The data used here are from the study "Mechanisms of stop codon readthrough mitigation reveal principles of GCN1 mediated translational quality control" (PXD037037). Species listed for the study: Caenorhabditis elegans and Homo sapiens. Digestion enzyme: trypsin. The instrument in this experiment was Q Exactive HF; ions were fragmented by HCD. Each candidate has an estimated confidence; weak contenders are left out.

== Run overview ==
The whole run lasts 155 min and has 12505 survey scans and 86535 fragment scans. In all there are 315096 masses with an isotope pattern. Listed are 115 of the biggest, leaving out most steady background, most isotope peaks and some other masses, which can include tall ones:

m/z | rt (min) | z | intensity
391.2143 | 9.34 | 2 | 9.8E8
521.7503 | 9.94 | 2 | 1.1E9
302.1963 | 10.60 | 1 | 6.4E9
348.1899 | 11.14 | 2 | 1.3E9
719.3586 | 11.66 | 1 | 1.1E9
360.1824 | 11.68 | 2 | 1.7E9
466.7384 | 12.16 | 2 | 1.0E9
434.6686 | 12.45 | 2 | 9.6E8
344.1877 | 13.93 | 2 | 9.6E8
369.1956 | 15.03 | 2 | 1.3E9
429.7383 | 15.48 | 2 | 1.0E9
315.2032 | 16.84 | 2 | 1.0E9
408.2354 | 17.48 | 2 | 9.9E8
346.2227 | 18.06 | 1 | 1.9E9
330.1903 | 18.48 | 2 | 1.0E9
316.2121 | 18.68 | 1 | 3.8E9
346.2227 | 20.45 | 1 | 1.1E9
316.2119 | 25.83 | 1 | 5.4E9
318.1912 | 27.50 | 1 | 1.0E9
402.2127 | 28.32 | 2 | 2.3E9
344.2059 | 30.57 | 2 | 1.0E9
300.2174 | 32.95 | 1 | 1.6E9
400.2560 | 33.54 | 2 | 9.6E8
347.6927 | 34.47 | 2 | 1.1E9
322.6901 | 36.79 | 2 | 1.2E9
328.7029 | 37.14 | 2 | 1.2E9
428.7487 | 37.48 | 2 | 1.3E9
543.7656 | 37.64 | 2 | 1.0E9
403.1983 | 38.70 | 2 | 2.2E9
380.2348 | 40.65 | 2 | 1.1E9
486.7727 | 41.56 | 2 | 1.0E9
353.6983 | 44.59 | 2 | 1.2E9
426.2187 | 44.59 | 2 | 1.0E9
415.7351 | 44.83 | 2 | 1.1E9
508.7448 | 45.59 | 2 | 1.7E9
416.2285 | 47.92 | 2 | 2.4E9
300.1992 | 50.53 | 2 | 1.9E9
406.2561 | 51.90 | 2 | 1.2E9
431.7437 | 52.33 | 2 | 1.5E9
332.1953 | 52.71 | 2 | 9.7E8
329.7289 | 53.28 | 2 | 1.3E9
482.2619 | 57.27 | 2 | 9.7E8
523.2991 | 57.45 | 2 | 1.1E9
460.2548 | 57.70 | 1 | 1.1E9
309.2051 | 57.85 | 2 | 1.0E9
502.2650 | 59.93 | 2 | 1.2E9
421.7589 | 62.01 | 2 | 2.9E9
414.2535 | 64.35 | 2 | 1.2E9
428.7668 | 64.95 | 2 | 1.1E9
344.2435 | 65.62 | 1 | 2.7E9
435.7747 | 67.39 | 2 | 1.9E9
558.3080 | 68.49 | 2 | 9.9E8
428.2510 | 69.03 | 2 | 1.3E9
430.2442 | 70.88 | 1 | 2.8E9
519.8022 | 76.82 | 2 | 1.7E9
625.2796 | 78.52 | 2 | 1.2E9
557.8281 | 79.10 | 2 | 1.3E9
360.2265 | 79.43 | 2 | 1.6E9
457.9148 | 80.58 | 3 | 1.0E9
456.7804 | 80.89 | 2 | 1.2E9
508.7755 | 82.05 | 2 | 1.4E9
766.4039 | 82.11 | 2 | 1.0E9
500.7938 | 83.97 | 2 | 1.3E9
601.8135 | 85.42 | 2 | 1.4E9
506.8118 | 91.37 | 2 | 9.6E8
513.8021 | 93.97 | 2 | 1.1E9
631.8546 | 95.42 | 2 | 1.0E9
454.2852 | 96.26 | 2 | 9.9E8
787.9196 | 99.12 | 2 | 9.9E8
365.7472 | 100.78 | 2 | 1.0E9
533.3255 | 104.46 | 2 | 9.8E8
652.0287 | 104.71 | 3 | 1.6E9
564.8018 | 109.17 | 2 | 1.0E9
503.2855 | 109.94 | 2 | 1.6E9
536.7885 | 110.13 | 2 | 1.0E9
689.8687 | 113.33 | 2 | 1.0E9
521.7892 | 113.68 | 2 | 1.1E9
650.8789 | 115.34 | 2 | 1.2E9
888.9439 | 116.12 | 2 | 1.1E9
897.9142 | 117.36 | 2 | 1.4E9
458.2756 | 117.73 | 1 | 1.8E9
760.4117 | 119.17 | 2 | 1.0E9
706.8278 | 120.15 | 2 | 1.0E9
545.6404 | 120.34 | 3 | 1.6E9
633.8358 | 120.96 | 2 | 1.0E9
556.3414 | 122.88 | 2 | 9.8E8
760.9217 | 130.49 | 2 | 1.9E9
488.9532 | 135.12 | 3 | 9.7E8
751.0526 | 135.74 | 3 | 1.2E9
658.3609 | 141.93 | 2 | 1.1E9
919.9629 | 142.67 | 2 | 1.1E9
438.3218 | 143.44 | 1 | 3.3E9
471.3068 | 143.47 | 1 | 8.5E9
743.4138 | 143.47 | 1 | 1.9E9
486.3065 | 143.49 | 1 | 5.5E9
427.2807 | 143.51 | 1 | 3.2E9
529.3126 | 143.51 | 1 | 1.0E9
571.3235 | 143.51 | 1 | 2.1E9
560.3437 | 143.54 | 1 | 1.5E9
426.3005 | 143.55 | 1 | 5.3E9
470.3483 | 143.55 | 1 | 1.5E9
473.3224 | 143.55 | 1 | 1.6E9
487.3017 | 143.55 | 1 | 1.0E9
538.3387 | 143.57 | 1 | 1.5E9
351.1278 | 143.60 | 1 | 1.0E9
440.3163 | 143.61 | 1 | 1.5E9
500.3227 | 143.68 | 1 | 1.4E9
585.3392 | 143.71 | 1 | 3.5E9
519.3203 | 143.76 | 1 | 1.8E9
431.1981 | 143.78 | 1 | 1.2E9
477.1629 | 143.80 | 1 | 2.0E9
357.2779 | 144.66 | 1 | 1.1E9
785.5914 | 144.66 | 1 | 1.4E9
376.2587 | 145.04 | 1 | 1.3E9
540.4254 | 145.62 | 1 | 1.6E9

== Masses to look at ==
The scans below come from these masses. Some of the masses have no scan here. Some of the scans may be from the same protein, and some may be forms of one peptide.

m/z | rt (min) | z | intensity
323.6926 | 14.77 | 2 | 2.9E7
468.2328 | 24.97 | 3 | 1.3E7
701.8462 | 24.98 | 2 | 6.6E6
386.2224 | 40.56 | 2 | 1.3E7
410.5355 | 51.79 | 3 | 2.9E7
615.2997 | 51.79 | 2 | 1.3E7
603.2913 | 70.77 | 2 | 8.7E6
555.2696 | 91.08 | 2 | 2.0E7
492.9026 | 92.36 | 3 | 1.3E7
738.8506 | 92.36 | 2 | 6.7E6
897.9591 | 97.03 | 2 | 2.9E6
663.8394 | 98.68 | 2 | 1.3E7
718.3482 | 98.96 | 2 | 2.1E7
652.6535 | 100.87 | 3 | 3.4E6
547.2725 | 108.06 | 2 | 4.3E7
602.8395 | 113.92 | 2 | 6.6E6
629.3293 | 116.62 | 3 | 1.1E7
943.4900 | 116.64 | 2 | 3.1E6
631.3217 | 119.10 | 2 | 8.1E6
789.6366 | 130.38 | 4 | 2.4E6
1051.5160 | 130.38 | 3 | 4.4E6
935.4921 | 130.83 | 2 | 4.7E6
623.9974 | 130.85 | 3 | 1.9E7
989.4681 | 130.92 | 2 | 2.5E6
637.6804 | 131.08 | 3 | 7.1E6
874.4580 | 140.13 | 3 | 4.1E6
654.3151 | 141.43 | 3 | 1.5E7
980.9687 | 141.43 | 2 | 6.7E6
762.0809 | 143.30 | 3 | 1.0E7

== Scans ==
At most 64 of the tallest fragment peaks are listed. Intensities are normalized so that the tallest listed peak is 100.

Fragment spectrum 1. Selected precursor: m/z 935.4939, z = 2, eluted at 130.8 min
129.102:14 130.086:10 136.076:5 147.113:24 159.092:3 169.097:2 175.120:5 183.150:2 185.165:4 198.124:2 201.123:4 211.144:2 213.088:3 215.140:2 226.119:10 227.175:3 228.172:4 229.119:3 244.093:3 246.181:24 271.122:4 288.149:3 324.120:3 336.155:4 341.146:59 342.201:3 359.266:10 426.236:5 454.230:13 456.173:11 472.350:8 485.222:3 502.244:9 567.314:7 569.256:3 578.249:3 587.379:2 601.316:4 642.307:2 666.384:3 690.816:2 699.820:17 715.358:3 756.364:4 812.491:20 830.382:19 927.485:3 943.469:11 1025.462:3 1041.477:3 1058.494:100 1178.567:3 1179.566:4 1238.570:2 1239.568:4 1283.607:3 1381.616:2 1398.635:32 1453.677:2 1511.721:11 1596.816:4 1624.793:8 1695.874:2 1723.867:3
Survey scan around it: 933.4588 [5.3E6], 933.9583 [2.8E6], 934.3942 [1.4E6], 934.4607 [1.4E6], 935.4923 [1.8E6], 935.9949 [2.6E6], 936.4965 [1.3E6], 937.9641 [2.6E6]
First choice: MRVDVNDLDPQDIIVK, probability 99%
Fragment ions: y1 at 147.113, y2 at 246.181, y3 at 359.266, y4 at 472.350, y5 at 587.379, y7 at 812.491, b2 at 288.149, b4 at 502.244, b5 at 601.316, b6 at 715.358, b7 at 830.382, b8 at 943.469, b9 at 1058.494, b11 at 1283.607, b11^2 at 642.307, b12 at 1398.635, b12^2 at 699.820, b13 at 1511.721, b13^2 at 756.364, b14 at 1624.793, b15 at 1723.867, y1-18 at 129.102, y1-17 at 130.086, y2-18 at 228.172, b2-17 at 271.122, b4-17 at 485.222, b9-17 at 1041.477, b12-17 at 1381.616, b12-18^2 at 690.816, a14 at 1596.816, a15 at 1695.874, int(PQ-28) at 198.124, int(DL-28) at 201.123, int(DP) at 213.088, int(PQ) at 226.119, int(II) at 227.175, int(DL) at 229.119, int(QD) at 244.093, int(DPQ) at 341.146, int(DII) at 342.201, int(LDPQ) at 454.230, int(DPQD) at 456.173, int(PQDII) at 567.314, int(PQDIIV) at 666.384

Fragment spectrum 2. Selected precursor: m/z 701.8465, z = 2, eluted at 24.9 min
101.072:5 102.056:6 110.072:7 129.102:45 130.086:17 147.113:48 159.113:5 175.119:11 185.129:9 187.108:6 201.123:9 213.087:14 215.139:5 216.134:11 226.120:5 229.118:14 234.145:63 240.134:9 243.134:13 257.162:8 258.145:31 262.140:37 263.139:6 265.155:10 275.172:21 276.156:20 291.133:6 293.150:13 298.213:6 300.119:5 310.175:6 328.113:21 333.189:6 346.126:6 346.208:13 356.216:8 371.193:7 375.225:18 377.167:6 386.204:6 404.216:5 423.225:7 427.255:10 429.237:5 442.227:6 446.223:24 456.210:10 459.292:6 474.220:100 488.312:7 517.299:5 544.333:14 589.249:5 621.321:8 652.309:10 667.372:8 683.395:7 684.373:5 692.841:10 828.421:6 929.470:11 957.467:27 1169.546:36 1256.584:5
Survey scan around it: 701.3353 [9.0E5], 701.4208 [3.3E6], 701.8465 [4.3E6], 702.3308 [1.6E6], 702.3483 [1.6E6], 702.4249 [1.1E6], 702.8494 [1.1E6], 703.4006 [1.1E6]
First choice: VSEERLNEPDSK, probability 99%
Fragment ions: y1 at 147.113, y2 at 234.145, y4 at 446.223, y11^2 at 652.309, b2 at 187.108, b7 at 828.421, b8 at 957.467, b10 at 1169.546, b11 at 1256.584, y1-18 at 129.102, y1-17 at 130.086, y2-18 at 216.134, a2 at 159.113, a8 at 929.470, precursor-18^2 at 692.841, int(PDS) at 300.119, int(SEE-18) at 328.113, int(SEE) at 346.126, immonium E at 102.056

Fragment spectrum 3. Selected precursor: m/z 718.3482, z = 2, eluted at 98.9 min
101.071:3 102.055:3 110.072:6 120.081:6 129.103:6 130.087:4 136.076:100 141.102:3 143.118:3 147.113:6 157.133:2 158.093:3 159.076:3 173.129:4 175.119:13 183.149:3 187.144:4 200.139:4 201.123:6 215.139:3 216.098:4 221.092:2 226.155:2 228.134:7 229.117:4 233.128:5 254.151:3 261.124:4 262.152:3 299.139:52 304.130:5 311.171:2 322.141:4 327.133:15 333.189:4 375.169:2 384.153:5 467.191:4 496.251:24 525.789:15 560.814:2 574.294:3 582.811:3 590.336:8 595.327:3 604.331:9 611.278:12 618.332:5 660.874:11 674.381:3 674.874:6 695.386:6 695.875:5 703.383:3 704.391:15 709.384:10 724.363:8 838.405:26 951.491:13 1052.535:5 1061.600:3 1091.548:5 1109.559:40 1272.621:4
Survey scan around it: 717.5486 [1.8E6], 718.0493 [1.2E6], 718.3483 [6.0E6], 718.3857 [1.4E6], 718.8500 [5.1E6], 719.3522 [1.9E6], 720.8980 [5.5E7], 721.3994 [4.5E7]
First choice: YYGTINLDYASR, probability 99%
Fragment ions: y1 at 175.119, y2 at 262.152, y3 at 333.189, y4 at 496.251, y5 at 611.278, y6 at 724.363, y7 at 838.405, y8 at 951.491, y9 at 1052.535, y10 at 1109.559, y11 at 1272.621, b2 at 327.133, b3 at 384.153, y1-17 at 158.093, y10-18 at 1091.548, b4-18 at 467.191, a2 at 299.139, int(GT) at 159.076, int(TI-28) at 187.144, int(IN-28) at 200.139, int(LD-28) at 201.123, int(TI) at 215.139, int(YG) at 221.092, int(IN) at 228.134, int(LD) at 229.117, int(YGT-18) at 304.130, int(YGT) at 322.141, immonium Y at 136.076

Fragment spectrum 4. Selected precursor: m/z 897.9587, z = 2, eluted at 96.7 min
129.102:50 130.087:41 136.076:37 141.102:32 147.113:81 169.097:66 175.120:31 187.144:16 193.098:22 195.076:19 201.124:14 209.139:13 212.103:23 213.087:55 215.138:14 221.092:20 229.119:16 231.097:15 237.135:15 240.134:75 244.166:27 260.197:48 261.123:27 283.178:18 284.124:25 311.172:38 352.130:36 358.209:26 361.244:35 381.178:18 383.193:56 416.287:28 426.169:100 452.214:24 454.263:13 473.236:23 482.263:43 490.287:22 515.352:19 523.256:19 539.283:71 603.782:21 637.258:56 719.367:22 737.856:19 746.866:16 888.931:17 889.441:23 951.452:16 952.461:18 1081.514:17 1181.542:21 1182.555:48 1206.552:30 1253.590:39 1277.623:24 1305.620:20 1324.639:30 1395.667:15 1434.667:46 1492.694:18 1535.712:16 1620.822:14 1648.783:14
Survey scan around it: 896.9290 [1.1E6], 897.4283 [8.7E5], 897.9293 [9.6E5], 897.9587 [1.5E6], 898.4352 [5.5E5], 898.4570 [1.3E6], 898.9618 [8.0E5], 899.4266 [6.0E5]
First choice: GYMLLDRENNVETLK, probability 99%
Fragment ions: y1 at 147.113, y2 at 260.197, y3 at 361.244, y4 at 490.287, b2 at 221.092, b3 at 352.130, b10 at 1206.552, b10^2 at 603.782, b11 at 1305.620, b12 at 1434.667, b13 at 1535.712, b14 at 1648.783, y1-18 at 129.102, y1-17 at 130.087, a2 at 193.098, a11 at 1277.623, precursor-17^2 at 889.441, immonium Y at 136.076

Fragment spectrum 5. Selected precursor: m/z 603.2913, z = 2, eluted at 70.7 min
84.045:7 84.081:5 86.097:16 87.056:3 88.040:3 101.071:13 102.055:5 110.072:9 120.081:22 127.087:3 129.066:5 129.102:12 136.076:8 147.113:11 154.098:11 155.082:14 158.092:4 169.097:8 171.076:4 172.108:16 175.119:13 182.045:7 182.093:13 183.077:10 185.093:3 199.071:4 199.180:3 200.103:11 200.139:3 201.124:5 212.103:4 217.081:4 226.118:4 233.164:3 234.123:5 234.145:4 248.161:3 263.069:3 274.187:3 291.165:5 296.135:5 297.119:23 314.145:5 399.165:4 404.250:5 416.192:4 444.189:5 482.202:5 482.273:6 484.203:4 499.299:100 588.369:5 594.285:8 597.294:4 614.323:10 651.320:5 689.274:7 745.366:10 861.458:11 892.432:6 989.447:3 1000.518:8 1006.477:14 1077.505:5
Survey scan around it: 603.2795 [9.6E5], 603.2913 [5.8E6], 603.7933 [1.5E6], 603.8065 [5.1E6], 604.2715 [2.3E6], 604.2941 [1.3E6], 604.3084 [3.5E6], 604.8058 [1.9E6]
First choice: QANFMDPQVR, probability 99%
Fragment ions: y1 at 175.119, y2 at 274.187, y4 at 499.299, y5 at 614.323, y6 at 745.366, y7 at 892.432, y8 at 1006.477, y9 at 1077.505, b2 at 200.103, b3 at 314.145, y1-17 at 158.092, y4-17 at 482.273, y5-17 at 597.294, y8-17 at 989.447, b2-18 at 182.093, b2-17 at 183.077, b3-18 at 296.135, b3-17 at 297.119, b4-17 at 444.189, b6-18 at 689.274, a1 at 101.071, a2 at 172.108, precursor-18^2 at 594.285, int(PQ) at 226.118, immonium Q-17 at 84.045, immonium N at 87.056, immonium D at 88.040, immonium F at 120.081

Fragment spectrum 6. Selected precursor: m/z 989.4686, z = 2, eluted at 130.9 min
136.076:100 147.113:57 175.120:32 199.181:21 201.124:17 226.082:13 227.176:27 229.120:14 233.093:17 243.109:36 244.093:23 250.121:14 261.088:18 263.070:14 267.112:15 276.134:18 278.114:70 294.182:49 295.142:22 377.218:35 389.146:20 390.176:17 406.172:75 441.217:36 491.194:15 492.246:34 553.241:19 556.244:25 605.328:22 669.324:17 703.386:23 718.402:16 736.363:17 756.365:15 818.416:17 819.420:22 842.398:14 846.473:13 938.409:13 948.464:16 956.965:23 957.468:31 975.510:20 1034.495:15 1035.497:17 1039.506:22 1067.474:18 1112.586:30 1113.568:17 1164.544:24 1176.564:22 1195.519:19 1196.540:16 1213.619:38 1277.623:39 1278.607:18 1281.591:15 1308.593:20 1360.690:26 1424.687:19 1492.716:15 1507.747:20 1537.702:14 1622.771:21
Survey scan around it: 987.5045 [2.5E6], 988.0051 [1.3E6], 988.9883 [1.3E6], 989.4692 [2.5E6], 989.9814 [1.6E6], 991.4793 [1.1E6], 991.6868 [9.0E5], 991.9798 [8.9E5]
First choice: YNQFFTHEQLLDM(ox)FK selected as M+1, probability 99%
Fragment ions: y1 at 147.113, y2 at 294.182, y3 at 441.217, y4 at 556.244, y5 at 669.324, y8 at 1039.506, y9 at 1176.564, y10 at 1277.623, y11 at 1424.687, b2 at 278.114, b3 at 406.172, b4 at 553.241, b7 at 938.409, b9 at 1195.519, b10 at 1308.593, y3-64 at 377.218, y4-64 at 492.246, y5-64 at 605.328, y7-64 at 846.473, y8-64 at 975.510, y10-64 at 1213.619, y11-64 at 1360.690, b2-17 at 261.088, b3-17 at 389.146, a2 at 250.121, precursor-64^2 at 956.965, int(LL-28) at 199.181, int(LD-28) at 201.124, int(LL) at 227.176, int(LD) at 229.120, int(NQ) at 243.109, int(DM(ox)) at 263.070, int(QF) at 276.134, int(FF) at 295.142, int(NQF) at 390.176, immonium Y at 136.076, precursor-64^2 iso1 at 957.468

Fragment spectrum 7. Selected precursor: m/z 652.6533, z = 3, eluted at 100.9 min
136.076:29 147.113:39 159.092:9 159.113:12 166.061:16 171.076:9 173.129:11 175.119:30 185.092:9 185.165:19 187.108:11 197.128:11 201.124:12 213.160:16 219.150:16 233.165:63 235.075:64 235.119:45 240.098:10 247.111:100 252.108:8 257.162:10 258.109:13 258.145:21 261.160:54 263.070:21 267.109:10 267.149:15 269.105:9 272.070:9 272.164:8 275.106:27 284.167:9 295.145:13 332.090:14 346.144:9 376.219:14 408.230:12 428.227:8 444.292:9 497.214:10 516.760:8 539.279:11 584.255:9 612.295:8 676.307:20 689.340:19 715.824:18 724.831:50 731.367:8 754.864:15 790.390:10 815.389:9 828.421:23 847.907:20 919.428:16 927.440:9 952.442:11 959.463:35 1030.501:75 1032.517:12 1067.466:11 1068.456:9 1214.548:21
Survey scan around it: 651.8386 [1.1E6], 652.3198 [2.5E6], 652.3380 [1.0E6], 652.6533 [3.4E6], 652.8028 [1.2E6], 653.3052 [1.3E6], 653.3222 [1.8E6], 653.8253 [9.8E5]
First choice: IFFVPHFDHNC(cam)LSGHK selected as M+1, probability 99%
Fragment ions: y1 at 147.113, y2 at 284.167, y4 at 428.227, y7 at 815.389, y8 at 952.442, y9 at 1067.466, y10 at 1214.548, y11^2 at 676.307, y12^2 at 724.831, y14^2 at 847.907, b2 at 261.160, b3 at 408.230, y2-17 at 267.149, y12-18^2 at 715.824, a2 at 233.165, int(LSG) at 258.145, int(PHFD) at 497.214

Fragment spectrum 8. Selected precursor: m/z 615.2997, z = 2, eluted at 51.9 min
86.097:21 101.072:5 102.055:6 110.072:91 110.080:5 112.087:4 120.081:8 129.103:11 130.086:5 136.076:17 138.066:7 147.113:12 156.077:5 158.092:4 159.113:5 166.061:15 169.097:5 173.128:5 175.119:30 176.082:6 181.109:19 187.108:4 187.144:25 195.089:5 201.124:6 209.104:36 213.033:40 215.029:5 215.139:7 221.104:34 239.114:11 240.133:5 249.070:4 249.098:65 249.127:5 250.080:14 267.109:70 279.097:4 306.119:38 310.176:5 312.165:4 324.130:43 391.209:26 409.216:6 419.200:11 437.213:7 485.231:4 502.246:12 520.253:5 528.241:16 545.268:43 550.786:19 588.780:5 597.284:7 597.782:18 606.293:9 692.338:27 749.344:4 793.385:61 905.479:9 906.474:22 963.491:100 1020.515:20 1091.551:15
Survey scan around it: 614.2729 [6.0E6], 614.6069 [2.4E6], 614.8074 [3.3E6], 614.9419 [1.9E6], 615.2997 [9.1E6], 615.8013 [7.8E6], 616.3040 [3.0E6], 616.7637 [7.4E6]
First choice: EHGITFPSGER, probability 99%
Fragment ions: y1 at 175.119, y5 at 545.268, y6 at 692.338, y7 at 793.385, y8 at 906.474, y9 at 963.491, b2 at 267.109, b3 at 324.130, b4 at 437.213, b10^2 at 528.241, y1-17 at 158.092, b2-18 at 249.098, b3-18 at 306.119, b4-18 at 419.200, b5-18 at 520.253, a1 at 102.055, a2 at 239.114, precursor-18^2 at 606.293, int(IT-28) at 187.144, int(HG) at 195.089, int(IT) at 215.139, immonium L/I at 86.097, immonium H at 110.072, immonium R-17 at 112.087, immonium F at 120.081

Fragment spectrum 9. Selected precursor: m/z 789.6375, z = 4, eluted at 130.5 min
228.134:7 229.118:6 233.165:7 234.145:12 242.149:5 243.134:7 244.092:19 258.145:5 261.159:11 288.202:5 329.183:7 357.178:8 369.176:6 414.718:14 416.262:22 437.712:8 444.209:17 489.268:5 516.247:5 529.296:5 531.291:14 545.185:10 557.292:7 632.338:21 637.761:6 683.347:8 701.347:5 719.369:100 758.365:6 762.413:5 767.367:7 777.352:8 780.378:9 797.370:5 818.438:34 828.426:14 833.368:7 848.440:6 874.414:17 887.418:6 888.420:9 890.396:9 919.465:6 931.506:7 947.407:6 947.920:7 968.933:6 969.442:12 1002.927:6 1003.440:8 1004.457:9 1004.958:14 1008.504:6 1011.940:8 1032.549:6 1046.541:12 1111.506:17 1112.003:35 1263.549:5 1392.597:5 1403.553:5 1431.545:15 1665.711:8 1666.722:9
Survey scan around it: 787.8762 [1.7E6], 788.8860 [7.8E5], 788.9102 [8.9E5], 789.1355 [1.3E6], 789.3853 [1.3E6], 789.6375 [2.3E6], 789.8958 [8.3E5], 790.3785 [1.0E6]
First choice: SLQDIC(cam)IENSAGHHATMAAVDLVSTDQIR selected as M+3, probability 90%
Fragment ions: y2 at 288.202, y3 at 416.262, y4 at 531.291, y5 at 632.338, y6 at 719.369, y7 at 818.438, y9 at 1046.541, b3 at 329.183, b4 at 444.209, b5 at 557.292, b18^2 at 968.933, b19^2 at 1004.457, b21^2 at 1111.506, y6-18 at 701.347, a5 at 529.296, int(DI) at 229.118, int(LQ) at 242.149, int(IE) at 243.134, int(QD) at 244.092, int(LQD) at 357.178, int(IC(cam)IE) at 516.247, b18^2 iso1 at 969.442, b19^2 iso1 at 1004.958, b21^2 iso1 at 1112.003

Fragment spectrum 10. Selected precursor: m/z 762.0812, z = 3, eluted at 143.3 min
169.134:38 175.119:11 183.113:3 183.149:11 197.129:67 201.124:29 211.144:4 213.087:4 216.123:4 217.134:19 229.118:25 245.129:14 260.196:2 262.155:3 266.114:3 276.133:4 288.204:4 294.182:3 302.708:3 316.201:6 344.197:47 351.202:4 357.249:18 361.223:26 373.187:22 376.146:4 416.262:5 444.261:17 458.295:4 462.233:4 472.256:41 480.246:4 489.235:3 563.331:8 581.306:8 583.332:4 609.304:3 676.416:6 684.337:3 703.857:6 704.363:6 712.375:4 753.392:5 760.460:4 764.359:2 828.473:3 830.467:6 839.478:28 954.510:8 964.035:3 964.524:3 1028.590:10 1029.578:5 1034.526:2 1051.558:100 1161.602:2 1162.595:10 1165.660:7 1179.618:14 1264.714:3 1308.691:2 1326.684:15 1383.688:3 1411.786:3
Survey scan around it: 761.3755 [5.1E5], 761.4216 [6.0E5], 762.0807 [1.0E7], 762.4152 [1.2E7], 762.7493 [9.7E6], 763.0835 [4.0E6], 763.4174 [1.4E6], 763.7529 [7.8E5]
First choice: VEEGPITFFVHSIEGIATPLK, probability 99%
Fragment ions: y2 at 260.196, y3 at 357.249, y4 at 458.295, y8 at 828.473, y10 at 1028.590, y11 at 1165.660, y11^2 at 583.332, y12 at 1264.714, y13 at 1411.786, y15^2 at 830.467, y18^2 at 964.035, b2 at 229.118, a2 at 201.124

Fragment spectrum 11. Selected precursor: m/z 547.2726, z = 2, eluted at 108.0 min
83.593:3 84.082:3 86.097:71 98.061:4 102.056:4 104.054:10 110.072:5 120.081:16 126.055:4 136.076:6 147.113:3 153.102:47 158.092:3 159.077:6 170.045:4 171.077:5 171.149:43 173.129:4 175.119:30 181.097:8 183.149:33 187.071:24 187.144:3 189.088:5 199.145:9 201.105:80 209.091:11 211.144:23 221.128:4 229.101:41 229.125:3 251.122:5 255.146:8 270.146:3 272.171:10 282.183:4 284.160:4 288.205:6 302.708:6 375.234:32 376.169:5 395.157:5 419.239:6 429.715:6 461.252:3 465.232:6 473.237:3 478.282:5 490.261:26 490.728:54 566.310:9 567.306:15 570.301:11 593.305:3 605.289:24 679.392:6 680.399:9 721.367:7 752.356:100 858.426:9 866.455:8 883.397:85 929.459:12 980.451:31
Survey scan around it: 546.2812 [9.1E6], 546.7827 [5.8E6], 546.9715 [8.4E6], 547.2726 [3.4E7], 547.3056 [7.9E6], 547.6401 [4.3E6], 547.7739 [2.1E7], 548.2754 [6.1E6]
First choice: IPMFDDSLR, probability 99%
Fragment ions: y1 at 175.119, y2 at 288.205, y3 at 375.234, y4 at 490.261, y5 at 605.289, y6 at 752.356, y7 at 883.397, y8 at 980.451, y8^2 at 490.728, b2 at 211.144, y1-17 at 158.092, y4-17 at 473.237, a2 at 183.149, int(PM-28) at 201.105, int(PM) at 229.101, int(PMF) at 376.169, immonium L/I at 86.097, immonium M at 104.054, immonium F at 120.081

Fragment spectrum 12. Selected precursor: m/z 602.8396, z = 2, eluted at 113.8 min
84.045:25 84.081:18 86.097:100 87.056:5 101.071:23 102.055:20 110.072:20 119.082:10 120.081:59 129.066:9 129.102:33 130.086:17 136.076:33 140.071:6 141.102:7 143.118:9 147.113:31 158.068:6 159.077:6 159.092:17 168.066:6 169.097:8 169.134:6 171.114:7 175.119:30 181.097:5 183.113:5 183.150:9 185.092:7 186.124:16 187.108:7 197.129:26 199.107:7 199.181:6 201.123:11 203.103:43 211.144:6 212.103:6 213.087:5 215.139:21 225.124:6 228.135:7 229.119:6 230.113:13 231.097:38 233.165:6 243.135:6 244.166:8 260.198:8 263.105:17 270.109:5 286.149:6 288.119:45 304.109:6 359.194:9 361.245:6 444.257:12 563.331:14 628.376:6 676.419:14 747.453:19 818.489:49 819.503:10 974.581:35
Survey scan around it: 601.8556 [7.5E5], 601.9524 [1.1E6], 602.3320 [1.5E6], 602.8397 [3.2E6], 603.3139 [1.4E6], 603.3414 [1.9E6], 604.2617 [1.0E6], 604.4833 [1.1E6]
First choice: TEGVAAIFIQR, probability 99%
Fragment ions: y1 at 175.119, y4 at 563.331, y5 at 676.419, y6 at 747.453, y7 at 818.489, y9 at 974.581, b2 at 231.097, b3 at 288.119, y2-17 at 286.149, b2-18 at 213.087, b3-18 at 270.109, a2 at 203.103, int(VA-28) at 143.118, int(VA) at 171.114, int(GVA) at 228.135, immonium E-18 at 84.045, immonium L/I at 86.097, immonium Q at 101.071, immonium E at 102.055, immonium F at 120.081

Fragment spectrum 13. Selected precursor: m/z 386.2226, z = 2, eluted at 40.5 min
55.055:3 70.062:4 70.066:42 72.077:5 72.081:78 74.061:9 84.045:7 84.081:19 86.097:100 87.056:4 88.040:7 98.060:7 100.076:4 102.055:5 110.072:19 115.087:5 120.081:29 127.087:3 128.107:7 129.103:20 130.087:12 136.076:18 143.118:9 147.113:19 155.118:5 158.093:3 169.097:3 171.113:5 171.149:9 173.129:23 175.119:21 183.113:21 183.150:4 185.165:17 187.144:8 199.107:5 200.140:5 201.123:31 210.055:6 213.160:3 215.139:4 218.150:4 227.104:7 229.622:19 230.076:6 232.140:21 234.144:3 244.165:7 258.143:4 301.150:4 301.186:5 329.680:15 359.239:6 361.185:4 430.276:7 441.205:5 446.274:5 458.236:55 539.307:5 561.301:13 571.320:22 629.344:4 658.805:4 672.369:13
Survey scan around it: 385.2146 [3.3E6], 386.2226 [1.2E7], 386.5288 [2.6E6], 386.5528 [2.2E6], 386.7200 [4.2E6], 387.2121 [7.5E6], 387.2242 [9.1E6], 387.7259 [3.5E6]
First choice: VTLPEGR, probability 99%
Fragment ions: y1 at 175.119, y2 at 232.140, y3 at 361.185, y4 at 458.236, y4^2 at 229.622, y5 at 571.320, y6 at 672.369, b2 at 201.123, y1-17 at 158.093, y4-17 at 441.205, b2-18 at 183.113, a2 at 173.129, int(TL-28) at 187.144, int(PE-28) at 199.107, int(TL) at 215.139, int(PE) at 227.104, immonium P at 70.066, immonium V at 72.081, immonium T at 74.061, immonium E-18 at 84.045, immonium L/I at 86.097, immonium E at 102.055

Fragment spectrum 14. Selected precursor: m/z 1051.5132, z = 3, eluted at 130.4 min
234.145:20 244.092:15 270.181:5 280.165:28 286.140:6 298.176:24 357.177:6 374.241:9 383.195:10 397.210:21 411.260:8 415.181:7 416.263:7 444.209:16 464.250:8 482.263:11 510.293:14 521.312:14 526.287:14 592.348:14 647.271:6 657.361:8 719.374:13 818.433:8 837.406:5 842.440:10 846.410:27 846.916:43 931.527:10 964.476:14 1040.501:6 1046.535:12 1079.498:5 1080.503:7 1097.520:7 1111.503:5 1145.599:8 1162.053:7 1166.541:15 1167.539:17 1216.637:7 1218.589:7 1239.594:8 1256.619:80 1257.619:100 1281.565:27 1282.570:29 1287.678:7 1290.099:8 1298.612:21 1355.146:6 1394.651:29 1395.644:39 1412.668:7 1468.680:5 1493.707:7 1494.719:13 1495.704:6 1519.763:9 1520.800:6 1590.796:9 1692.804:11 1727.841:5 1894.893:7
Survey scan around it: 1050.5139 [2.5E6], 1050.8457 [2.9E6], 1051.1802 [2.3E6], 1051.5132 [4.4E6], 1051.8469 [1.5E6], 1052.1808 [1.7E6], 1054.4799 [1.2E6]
First choice: SLQDIC(cam)IENSAGHHATMAAVDLVSTDQIR, probability 99%
Fragment ions: y3 at 416.263, y6 at 719.374, y7 at 818.433, y8 at 931.527, y9 at 1046.535, y10 at 1145.599, y11 at 1216.637, y12 at 1287.678, y14 at 1519.763, y15 at 1590.796, y16 at 1727.841, y20^2 at 1040.501, y21^2 at 1097.520, y22^2 at 1162.053, y23^2 at 1218.589, y24^2 at 1298.612, y25^2 at 1355.146, y26^2 at 1412.668, b4 at 444.209, b21^2 at 1111.503, y24-17^2 at 1290.099

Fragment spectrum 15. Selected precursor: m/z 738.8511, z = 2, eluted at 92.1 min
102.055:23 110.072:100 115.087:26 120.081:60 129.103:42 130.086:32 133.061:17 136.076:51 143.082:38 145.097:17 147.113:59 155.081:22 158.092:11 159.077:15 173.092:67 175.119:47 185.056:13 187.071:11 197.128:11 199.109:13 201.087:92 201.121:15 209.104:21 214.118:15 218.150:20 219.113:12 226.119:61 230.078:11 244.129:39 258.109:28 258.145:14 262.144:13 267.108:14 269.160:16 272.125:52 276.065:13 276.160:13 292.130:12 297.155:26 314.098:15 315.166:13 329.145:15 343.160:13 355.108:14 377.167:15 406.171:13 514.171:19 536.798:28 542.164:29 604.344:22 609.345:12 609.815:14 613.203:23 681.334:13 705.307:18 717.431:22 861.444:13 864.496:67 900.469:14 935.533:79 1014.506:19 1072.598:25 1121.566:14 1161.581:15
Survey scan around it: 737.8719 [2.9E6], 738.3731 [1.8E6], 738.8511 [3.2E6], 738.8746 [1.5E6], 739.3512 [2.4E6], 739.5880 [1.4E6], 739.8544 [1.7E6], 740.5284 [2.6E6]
First choice: DC(cam)EHAFINTLTR, probability 99%
Fragment ions: y1 at 175.119, y5 at 604.344, y6 at 717.431, y7 at 864.496, y8 at 935.533, y9 at 1072.598, y9^2 at 536.798, y11^2 at 681.334, b2 at 276.065, b4 at 542.164, b5 at 613.203, y1-17 at 158.092, a4 at 514.171, immonium E at 102.055, immonium H at 110.072, immonium F at 120.081

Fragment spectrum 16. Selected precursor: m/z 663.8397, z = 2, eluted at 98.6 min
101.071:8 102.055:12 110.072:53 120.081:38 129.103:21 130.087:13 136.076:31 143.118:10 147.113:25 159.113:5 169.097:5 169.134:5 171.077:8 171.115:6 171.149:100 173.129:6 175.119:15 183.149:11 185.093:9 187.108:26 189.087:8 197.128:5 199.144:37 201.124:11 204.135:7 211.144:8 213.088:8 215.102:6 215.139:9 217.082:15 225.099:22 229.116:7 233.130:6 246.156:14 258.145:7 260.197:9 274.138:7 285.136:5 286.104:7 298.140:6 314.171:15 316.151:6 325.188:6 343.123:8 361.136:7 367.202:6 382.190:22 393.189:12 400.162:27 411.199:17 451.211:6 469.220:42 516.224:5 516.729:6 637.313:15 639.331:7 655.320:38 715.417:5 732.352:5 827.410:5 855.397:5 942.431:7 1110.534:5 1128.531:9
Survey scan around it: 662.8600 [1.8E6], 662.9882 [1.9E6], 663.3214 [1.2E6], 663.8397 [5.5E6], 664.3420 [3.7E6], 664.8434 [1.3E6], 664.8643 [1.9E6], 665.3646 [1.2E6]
First choice: VVDTSGIPFHSPA, probability 99%
Fragment ions: y2 at 187.108, y3 at 274.138, y4 at 411.199, y6 at 655.320, y11 at 1128.531, b2 at 199.144, b3 at 314.171, y2-18 at 169.097, y4-18 at 393.189, y6-18 at 637.313, a2 at 171.149, int(GI-28) at 143.118, int(TS-18) at 171.077, int(GI) at 171.115, int(IP-28) at 183.149, int(SP) at 185.093, int(TS) at 189.087, int(IP) at 211.144, int(VD) at 215.102, int(DT) at 217.082, int(HS) at 225.099, int(SGI) at 258.145, int(FH) at 285.136, int(VDT-18) at 298.140, int(VDT) at 316.151, int(DTSG) at 361.136, int(PFH) at 382.190, int(PFHS) at 469.220, immonium H at 110.072, immonium F at 120.081

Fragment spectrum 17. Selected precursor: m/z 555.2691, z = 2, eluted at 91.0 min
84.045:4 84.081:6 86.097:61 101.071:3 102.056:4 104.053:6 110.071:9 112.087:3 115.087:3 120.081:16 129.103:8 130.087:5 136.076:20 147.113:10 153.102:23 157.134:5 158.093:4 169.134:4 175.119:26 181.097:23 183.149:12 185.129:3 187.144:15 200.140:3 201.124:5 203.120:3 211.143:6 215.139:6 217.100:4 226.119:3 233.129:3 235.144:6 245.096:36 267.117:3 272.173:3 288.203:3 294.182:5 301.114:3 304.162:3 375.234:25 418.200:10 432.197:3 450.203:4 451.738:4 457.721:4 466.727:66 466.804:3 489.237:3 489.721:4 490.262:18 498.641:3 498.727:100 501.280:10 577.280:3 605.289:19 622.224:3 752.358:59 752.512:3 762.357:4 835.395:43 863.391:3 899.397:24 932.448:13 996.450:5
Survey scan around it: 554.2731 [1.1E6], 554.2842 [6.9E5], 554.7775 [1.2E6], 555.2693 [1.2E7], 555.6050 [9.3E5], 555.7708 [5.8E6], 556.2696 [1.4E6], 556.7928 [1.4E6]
Relative to scan 11, this peptide measures about 15.99 Da heavier. Recurring here: scan 11's b2, y1, y2, y3, y4, y5 and y6. Moved by the same mass, divided by the ion's charge: that scan's y7 to 899.397, y8 to 996.450, y8^2 to 498.727.
First choice: IPM(ox)FDDSLR, probability 99%
Fragment ions: y1 at 175.119, y2 at 288.203, y3 at 375.234, y4 at 490.262, y5 at 605.289, y6 at 752.358, y7 at 899.397, y7^2 at 450.203, y8 at 996.450, y8^2 at 498.727, b2 at 211.143, y1-17 at 158.093, y7-64 at 835.395, y7-64^2 at 418.200, y8-64 at 932.448, y8-64^2 at 466.727, y8-18^2 at 489.721, b3-64 at 294.182, a2 at 183.149, int(SL) at 201.124, int(PM(ox)-28) at 217.100, int(PM(ox)) at 245.096, immonium L/I at 86.097, immonium M at 104.053, immonium R-17 at 112.087, immonium F at 120.081

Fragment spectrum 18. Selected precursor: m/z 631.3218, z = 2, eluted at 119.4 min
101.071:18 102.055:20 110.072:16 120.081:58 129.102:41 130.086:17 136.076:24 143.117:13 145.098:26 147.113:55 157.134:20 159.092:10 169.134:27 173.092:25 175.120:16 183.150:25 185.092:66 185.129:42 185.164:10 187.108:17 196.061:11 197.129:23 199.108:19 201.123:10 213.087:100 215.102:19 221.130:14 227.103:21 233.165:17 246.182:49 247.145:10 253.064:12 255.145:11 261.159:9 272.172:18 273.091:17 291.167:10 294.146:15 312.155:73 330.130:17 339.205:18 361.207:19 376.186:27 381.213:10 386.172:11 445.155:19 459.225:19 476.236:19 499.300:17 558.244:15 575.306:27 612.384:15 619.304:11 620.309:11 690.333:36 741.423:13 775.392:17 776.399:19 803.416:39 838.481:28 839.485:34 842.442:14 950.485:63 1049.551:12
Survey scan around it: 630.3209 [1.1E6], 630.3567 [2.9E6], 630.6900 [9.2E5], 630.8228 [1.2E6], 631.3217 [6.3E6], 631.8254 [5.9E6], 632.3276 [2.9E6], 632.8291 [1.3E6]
First choice: DPVFIDVDDVK, probability 99%
Fragment ions: y1 at 147.113, y2 at 246.182, y3 at 361.207, y4 at 476.236, y5 at 575.306, y6 at 690.333, y7 at 803.416, y8 at 950.485, y9 at 1049.551, b2 at 213.087, b3 at 312.155, b4 at 459.225, y1-18 at 129.102, y1-17 at 130.086, b3-18 at 294.146, a2 at 185.092, int(PV-28) at 169.134, int(DV-28) at 187.108, int(PV) at 197.129, int(DV) at 215.102, int(FI-28) at 233.165, int(VF) at 247.145, int(FI) at 261.159, int(DVD) at 330.130, int(FID) at 376.186, int(DVDD) at 445.155, immonium F at 120.081
Apparently also in the isolation window: LAVPIQQTAEPEIVQPR [z=3] - y1 at 175.120, b2 at 185.129, y2 at 272.172, y4 at 499.300, y5 at 612.384, y6 at 741.423, y7 at 838.481

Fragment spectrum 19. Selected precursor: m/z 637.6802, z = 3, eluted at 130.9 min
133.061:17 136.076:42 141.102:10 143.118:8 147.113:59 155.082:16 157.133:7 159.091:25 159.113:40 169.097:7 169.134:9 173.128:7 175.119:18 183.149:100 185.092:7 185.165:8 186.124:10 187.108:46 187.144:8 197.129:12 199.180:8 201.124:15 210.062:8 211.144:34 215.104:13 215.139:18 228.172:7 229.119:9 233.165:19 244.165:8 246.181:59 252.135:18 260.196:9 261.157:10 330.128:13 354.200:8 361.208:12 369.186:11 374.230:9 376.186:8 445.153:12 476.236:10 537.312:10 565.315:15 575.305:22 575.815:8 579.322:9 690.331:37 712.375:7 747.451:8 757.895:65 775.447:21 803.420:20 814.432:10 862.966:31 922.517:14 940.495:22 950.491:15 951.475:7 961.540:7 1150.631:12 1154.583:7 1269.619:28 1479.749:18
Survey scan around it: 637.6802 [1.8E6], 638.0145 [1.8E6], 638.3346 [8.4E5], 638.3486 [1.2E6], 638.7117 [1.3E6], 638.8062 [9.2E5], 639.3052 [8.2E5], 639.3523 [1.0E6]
Compared with scan 18, the neutral mass is about 649.39 Da heavier. Recurring here: scan 18's y1, y2, y3, y4, y5, y6, y7 and y8. Moved by the same mass: that scan's b3 to 961.540 (b9 here).
First choice: VSPIPRDPVFIDVDDVK, probability 99%
Fragment ions: y1 at 147.113, y2 at 246.181, y3 at 361.208, y4 at 476.236, y5 at 575.305, y6 at 690.331, y7 at 803.420, y8 at 950.491, y13^2 at 757.895, y14^2 at 814.432, y15^2 at 862.966, b2 at 187.108, b9 at 961.540, y2-18 at 228.172, b2-18 at 169.097, a2 at 159.113, int(DVD) at 330.128, int(PRD) at 369.186, int(FID) at 376.186, int(DVDD) at 445.153, int(PIPRD) at 579.322, int(PRDPVF) at 712.375

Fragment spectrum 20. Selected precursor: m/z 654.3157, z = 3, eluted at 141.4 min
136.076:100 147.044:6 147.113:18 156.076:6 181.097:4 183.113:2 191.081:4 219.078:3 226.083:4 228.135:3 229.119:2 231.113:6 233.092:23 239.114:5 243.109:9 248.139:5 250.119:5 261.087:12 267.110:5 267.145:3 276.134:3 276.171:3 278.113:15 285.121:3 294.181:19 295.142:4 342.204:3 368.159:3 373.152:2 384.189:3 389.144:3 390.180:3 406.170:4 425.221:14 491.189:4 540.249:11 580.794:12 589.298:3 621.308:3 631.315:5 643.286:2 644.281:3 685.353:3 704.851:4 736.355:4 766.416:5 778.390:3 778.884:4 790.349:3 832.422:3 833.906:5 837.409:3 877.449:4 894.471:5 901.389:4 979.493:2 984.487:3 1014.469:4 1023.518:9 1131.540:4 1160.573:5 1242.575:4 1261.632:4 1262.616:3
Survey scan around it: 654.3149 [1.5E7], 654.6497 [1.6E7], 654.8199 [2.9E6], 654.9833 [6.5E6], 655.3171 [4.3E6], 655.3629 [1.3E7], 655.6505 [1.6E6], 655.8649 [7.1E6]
First choice: YNQFFTHEQLLDMFK, probability 99%
Fragment ions: y1 at 147.113, y2 at 294.181, y3 at 425.221, y4 at 540.249, y6 at 766.416, y7 at 894.471, y8 at 1023.518, y9 at 1160.573, y9^2 at 580.794, y10 at 1261.632, y10^2 at 631.315, y11^2 at 704.851, y12^2 at 778.390, b2 at 278.113, b3 at 406.170, y2-18 at 276.171, y7-17 at 877.449, y13-17^2 at 833.906, b2-17 at 261.087, b3-17 at 389.144, a2 at 250.119, int(LD) at 229.119, int(TH) at 239.114, int(NQ) at 243.109, int(QF-28) at 248.139, int(HE) at 267.110, int(QF) at 276.134, int(FF) at 295.142, int(LLD) at 342.204, int(THE) at 368.159, int(NQF) at 390.180, immonium Y at 136.076

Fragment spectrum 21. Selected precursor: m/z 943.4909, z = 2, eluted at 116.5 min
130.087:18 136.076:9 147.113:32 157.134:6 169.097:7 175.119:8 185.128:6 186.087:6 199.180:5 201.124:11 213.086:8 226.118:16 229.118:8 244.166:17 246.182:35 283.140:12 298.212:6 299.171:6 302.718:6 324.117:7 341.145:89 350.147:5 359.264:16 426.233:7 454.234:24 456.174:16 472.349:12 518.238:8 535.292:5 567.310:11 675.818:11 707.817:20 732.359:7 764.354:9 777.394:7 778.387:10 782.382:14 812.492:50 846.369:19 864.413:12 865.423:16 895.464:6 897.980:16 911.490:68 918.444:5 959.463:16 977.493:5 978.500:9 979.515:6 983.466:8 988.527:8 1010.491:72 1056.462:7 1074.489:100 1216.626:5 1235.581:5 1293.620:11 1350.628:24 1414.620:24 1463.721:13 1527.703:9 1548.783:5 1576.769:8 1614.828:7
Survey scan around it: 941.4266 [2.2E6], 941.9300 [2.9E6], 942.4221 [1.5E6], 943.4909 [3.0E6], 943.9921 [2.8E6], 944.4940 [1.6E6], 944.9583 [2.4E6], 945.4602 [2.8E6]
Relative to scan 1, this peptide measures about 15.99 Da heavier. Shared peaks include that scan's y1, y2, y3, y4 and y7. Moved by the same mass: that scan's b4 to 518.238, b7 to 846.369, b8 to 959.463, b9 to 1074.489, b12 to 1414.620.
First choice: M(ox)RVDVNDLDPQDIIVK, probability 99%
Fragment ions: y1 at 147.113, y2 at 246.182, y3 at 359.264, y4 at 472.349, y7 at 812.492, b4 at 518.238, b7 at 846.369, b8 at 959.463, b9 at 1074.489, b12 at 1414.620, b12^2 at 707.817, b13 at 1527.703, b13^2 at 764.354, y1-17 at 130.087, b7-64 at 782.382, b8-64 at 895.464, b9-64 at 1010.491, b9-18 at 1056.462, b12-64 at 1350.628, precursor-64^2 at 911.490, int(DPQ) at 341.145, int(DPQD) at 456.174, int(PQDII) at 567.310

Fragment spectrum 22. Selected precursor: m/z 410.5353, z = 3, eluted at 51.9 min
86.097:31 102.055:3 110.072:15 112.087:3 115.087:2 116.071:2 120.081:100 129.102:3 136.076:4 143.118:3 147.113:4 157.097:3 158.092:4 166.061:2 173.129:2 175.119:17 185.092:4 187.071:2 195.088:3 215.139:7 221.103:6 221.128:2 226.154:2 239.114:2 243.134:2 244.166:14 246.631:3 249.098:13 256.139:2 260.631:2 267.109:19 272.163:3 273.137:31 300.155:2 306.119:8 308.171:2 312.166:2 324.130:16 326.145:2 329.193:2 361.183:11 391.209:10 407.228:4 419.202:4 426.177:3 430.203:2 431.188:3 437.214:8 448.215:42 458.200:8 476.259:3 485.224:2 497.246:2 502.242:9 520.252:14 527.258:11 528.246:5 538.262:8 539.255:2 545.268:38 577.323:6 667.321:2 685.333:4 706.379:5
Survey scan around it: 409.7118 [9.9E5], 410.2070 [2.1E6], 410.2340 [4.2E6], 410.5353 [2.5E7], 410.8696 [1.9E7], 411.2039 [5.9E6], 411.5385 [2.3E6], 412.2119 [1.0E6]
The same neutral mass as scan 8, at another charge and at about the same time. Shared peaks include scan 8's b2, b3, b4, b10^2, y1 and y5.
First choice: EHGITFPSGER, probability 99%
Fragment ions: y1 at 175.119, y3 at 361.183, y4 at 448.215, y5 at 545.268, y5^2 at 273.137, b2 at 267.109, b3 at 324.130, b4 at 437.214, b5 at 538.262, b6 at 685.333, b10^2 at 528.246, y1-17 at 158.092, y4-18 at 430.203, y4-17 at 431.188, y5-18 at 527.258, b2-18 at 249.098, b3-18 at 306.119, b4-18 at 419.202, b5-18 at 520.252, b5-18^2 at 260.631, b6-18 at 667.321, a1 at 102.055, a2 at 239.114, int(PS-28) at 157.097, int(PS) at 185.092, int(GE) at 187.071, int(HG) at 195.088, int(IT) at 215.139, int(GIT) at 272.163, int(HGI) at 308.171, immonium L/I at 86.097, immonium H at 110.072, immonium R-17 at 112.087, immonium F at 120.081

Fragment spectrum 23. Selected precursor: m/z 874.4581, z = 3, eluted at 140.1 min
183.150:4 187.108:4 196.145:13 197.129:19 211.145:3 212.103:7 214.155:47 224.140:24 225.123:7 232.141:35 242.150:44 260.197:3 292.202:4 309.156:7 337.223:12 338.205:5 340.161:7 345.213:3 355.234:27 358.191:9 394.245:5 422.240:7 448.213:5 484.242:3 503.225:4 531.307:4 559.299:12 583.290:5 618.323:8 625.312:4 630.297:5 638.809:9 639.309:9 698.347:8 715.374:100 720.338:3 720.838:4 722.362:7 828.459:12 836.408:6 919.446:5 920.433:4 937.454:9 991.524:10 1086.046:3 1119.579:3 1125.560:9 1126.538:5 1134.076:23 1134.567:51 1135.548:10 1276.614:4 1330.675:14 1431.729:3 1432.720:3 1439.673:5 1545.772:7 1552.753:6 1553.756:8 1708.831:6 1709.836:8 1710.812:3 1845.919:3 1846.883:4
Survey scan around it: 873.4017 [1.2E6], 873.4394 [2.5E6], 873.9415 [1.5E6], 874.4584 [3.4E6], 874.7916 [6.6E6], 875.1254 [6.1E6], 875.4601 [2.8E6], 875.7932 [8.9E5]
First choice: QLIPPNLHYNTPNQYIPGLTDGR, probability 99%
Fragment ions: y2 at 232.141, y4 at 448.213, y6 at 618.323, y7 at 715.374, y7^2 at 358.191, y8 at 828.459, y9 at 991.524, y10 at 1119.579, y12 at 1330.675, y13 at 1431.729, y14 at 1545.772, y15 at 1708.831, b2 at 242.150, b3 at 355.234, y7-17 at 698.347, y20-17^2 at 1125.560, b2-18 at 224.140, b2-17 at 225.123, b3-18 at 337.223, b3-17 at 338.205, a2 at 214.155, int(IP-28) at 183.150, int(IP) at 211.145, int(PN) at 212.103, int(PPN) at 309.156, int(PNQ) at 340.161, int(IPPN) at 422.240, int(PGLTD) at 484.242, int(PNQY) at 503.225, int(PPNLH) at 559.299, int(PNLHY) at 625.312, int(PPNLHY) at 722.362, y13 iso1 at 1432.720, y15 iso1 at 1709.836

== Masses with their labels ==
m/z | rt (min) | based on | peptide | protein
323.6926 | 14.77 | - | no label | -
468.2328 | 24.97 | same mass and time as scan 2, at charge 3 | VSEERLNEPDSK | fasn-1
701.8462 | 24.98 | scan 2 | VSEERLNEPDSK | fasn-1
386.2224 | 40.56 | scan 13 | VTLPEGR | rfc-2
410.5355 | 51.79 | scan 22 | EHGITFPSGER | fasn-1
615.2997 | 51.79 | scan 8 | EHGITFPSGER | fasn-1
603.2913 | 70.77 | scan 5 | QANFMDPQVR | fasn-1
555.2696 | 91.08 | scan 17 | IPM(ox)FDDSLR | fasn-1
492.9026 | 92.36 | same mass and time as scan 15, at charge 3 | DC(cam)EHAFINTLTR | fasn-1
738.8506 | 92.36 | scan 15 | DC(cam)EHAFINTLTR | fasn-1
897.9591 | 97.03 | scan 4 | GYMLLDRENNVETLK | fasn-1
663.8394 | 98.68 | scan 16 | VVDTSGIPFHSPA | fasn-1
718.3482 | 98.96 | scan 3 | YYGTINLDYASR | fasn-1
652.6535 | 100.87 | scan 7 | IFFVPHFDHNC(cam)LSGHK selected as M+1 | fasn-1
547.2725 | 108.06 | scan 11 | IPMFDDSLR | fasn-1
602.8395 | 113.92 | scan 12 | TEGVAAIFIQR | fasn-1
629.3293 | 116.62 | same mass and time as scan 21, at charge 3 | M(ox)RVDVNDLDPQDIIVK | fasn-1
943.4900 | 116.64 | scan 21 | M(ox)RVDVNDLDPQDIIVK | fasn-1
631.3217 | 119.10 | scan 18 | DPVFIDVDDVK | fasn-1
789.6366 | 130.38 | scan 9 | SLQDIC(cam)IENSAGHHATMAAVDLVSTDQIR selected as M+3 | fasn-1
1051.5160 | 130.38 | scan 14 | SLQDIC(cam)IENSAGHHATMAAVDLVSTDQIR | fasn-1
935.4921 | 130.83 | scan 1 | MRVDVNDLDPQDIIVK | fasn-1
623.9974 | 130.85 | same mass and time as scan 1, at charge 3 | MRVDVNDLDPQDIIVK | fasn-1
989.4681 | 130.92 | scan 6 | YNQFFTHEQLLDM(ox)FK selected as M+1 | fasn-1
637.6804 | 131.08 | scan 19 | VSPIPRDPVFIDVDDVK | fasn-1
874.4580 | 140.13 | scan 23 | QLIPPNLHYNTPNQYIPGLTDGR | fasn-1
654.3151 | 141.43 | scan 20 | YNQFFTHEQLLDMFK | fasn-1
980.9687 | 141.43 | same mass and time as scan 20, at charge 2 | YNQFFTHEQLLDMFK | fasn-1
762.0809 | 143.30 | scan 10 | VEEGPITFFVHSIEGIATPLK | fasn-1

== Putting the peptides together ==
- Scans 1, 2, 3, 4, 5, 6, 7, 8, 9, 10, 11, 12, 14, 15, 16, 17, 18, 19, 20, 21, 22 and 23: 17 peptides of Fatty acid synthase (fasn-1, P91871). These scans cover residues 107-116, 261-271, 294-304, 387-409, 504-518, 552-560, 714-726, 1163-1178, 1297-1325, 1444-1458, 1483-1499, 1510-1521, 1614-1625, 2088-2099, 2326-2341 and 2345-2365 of its 2613 residues.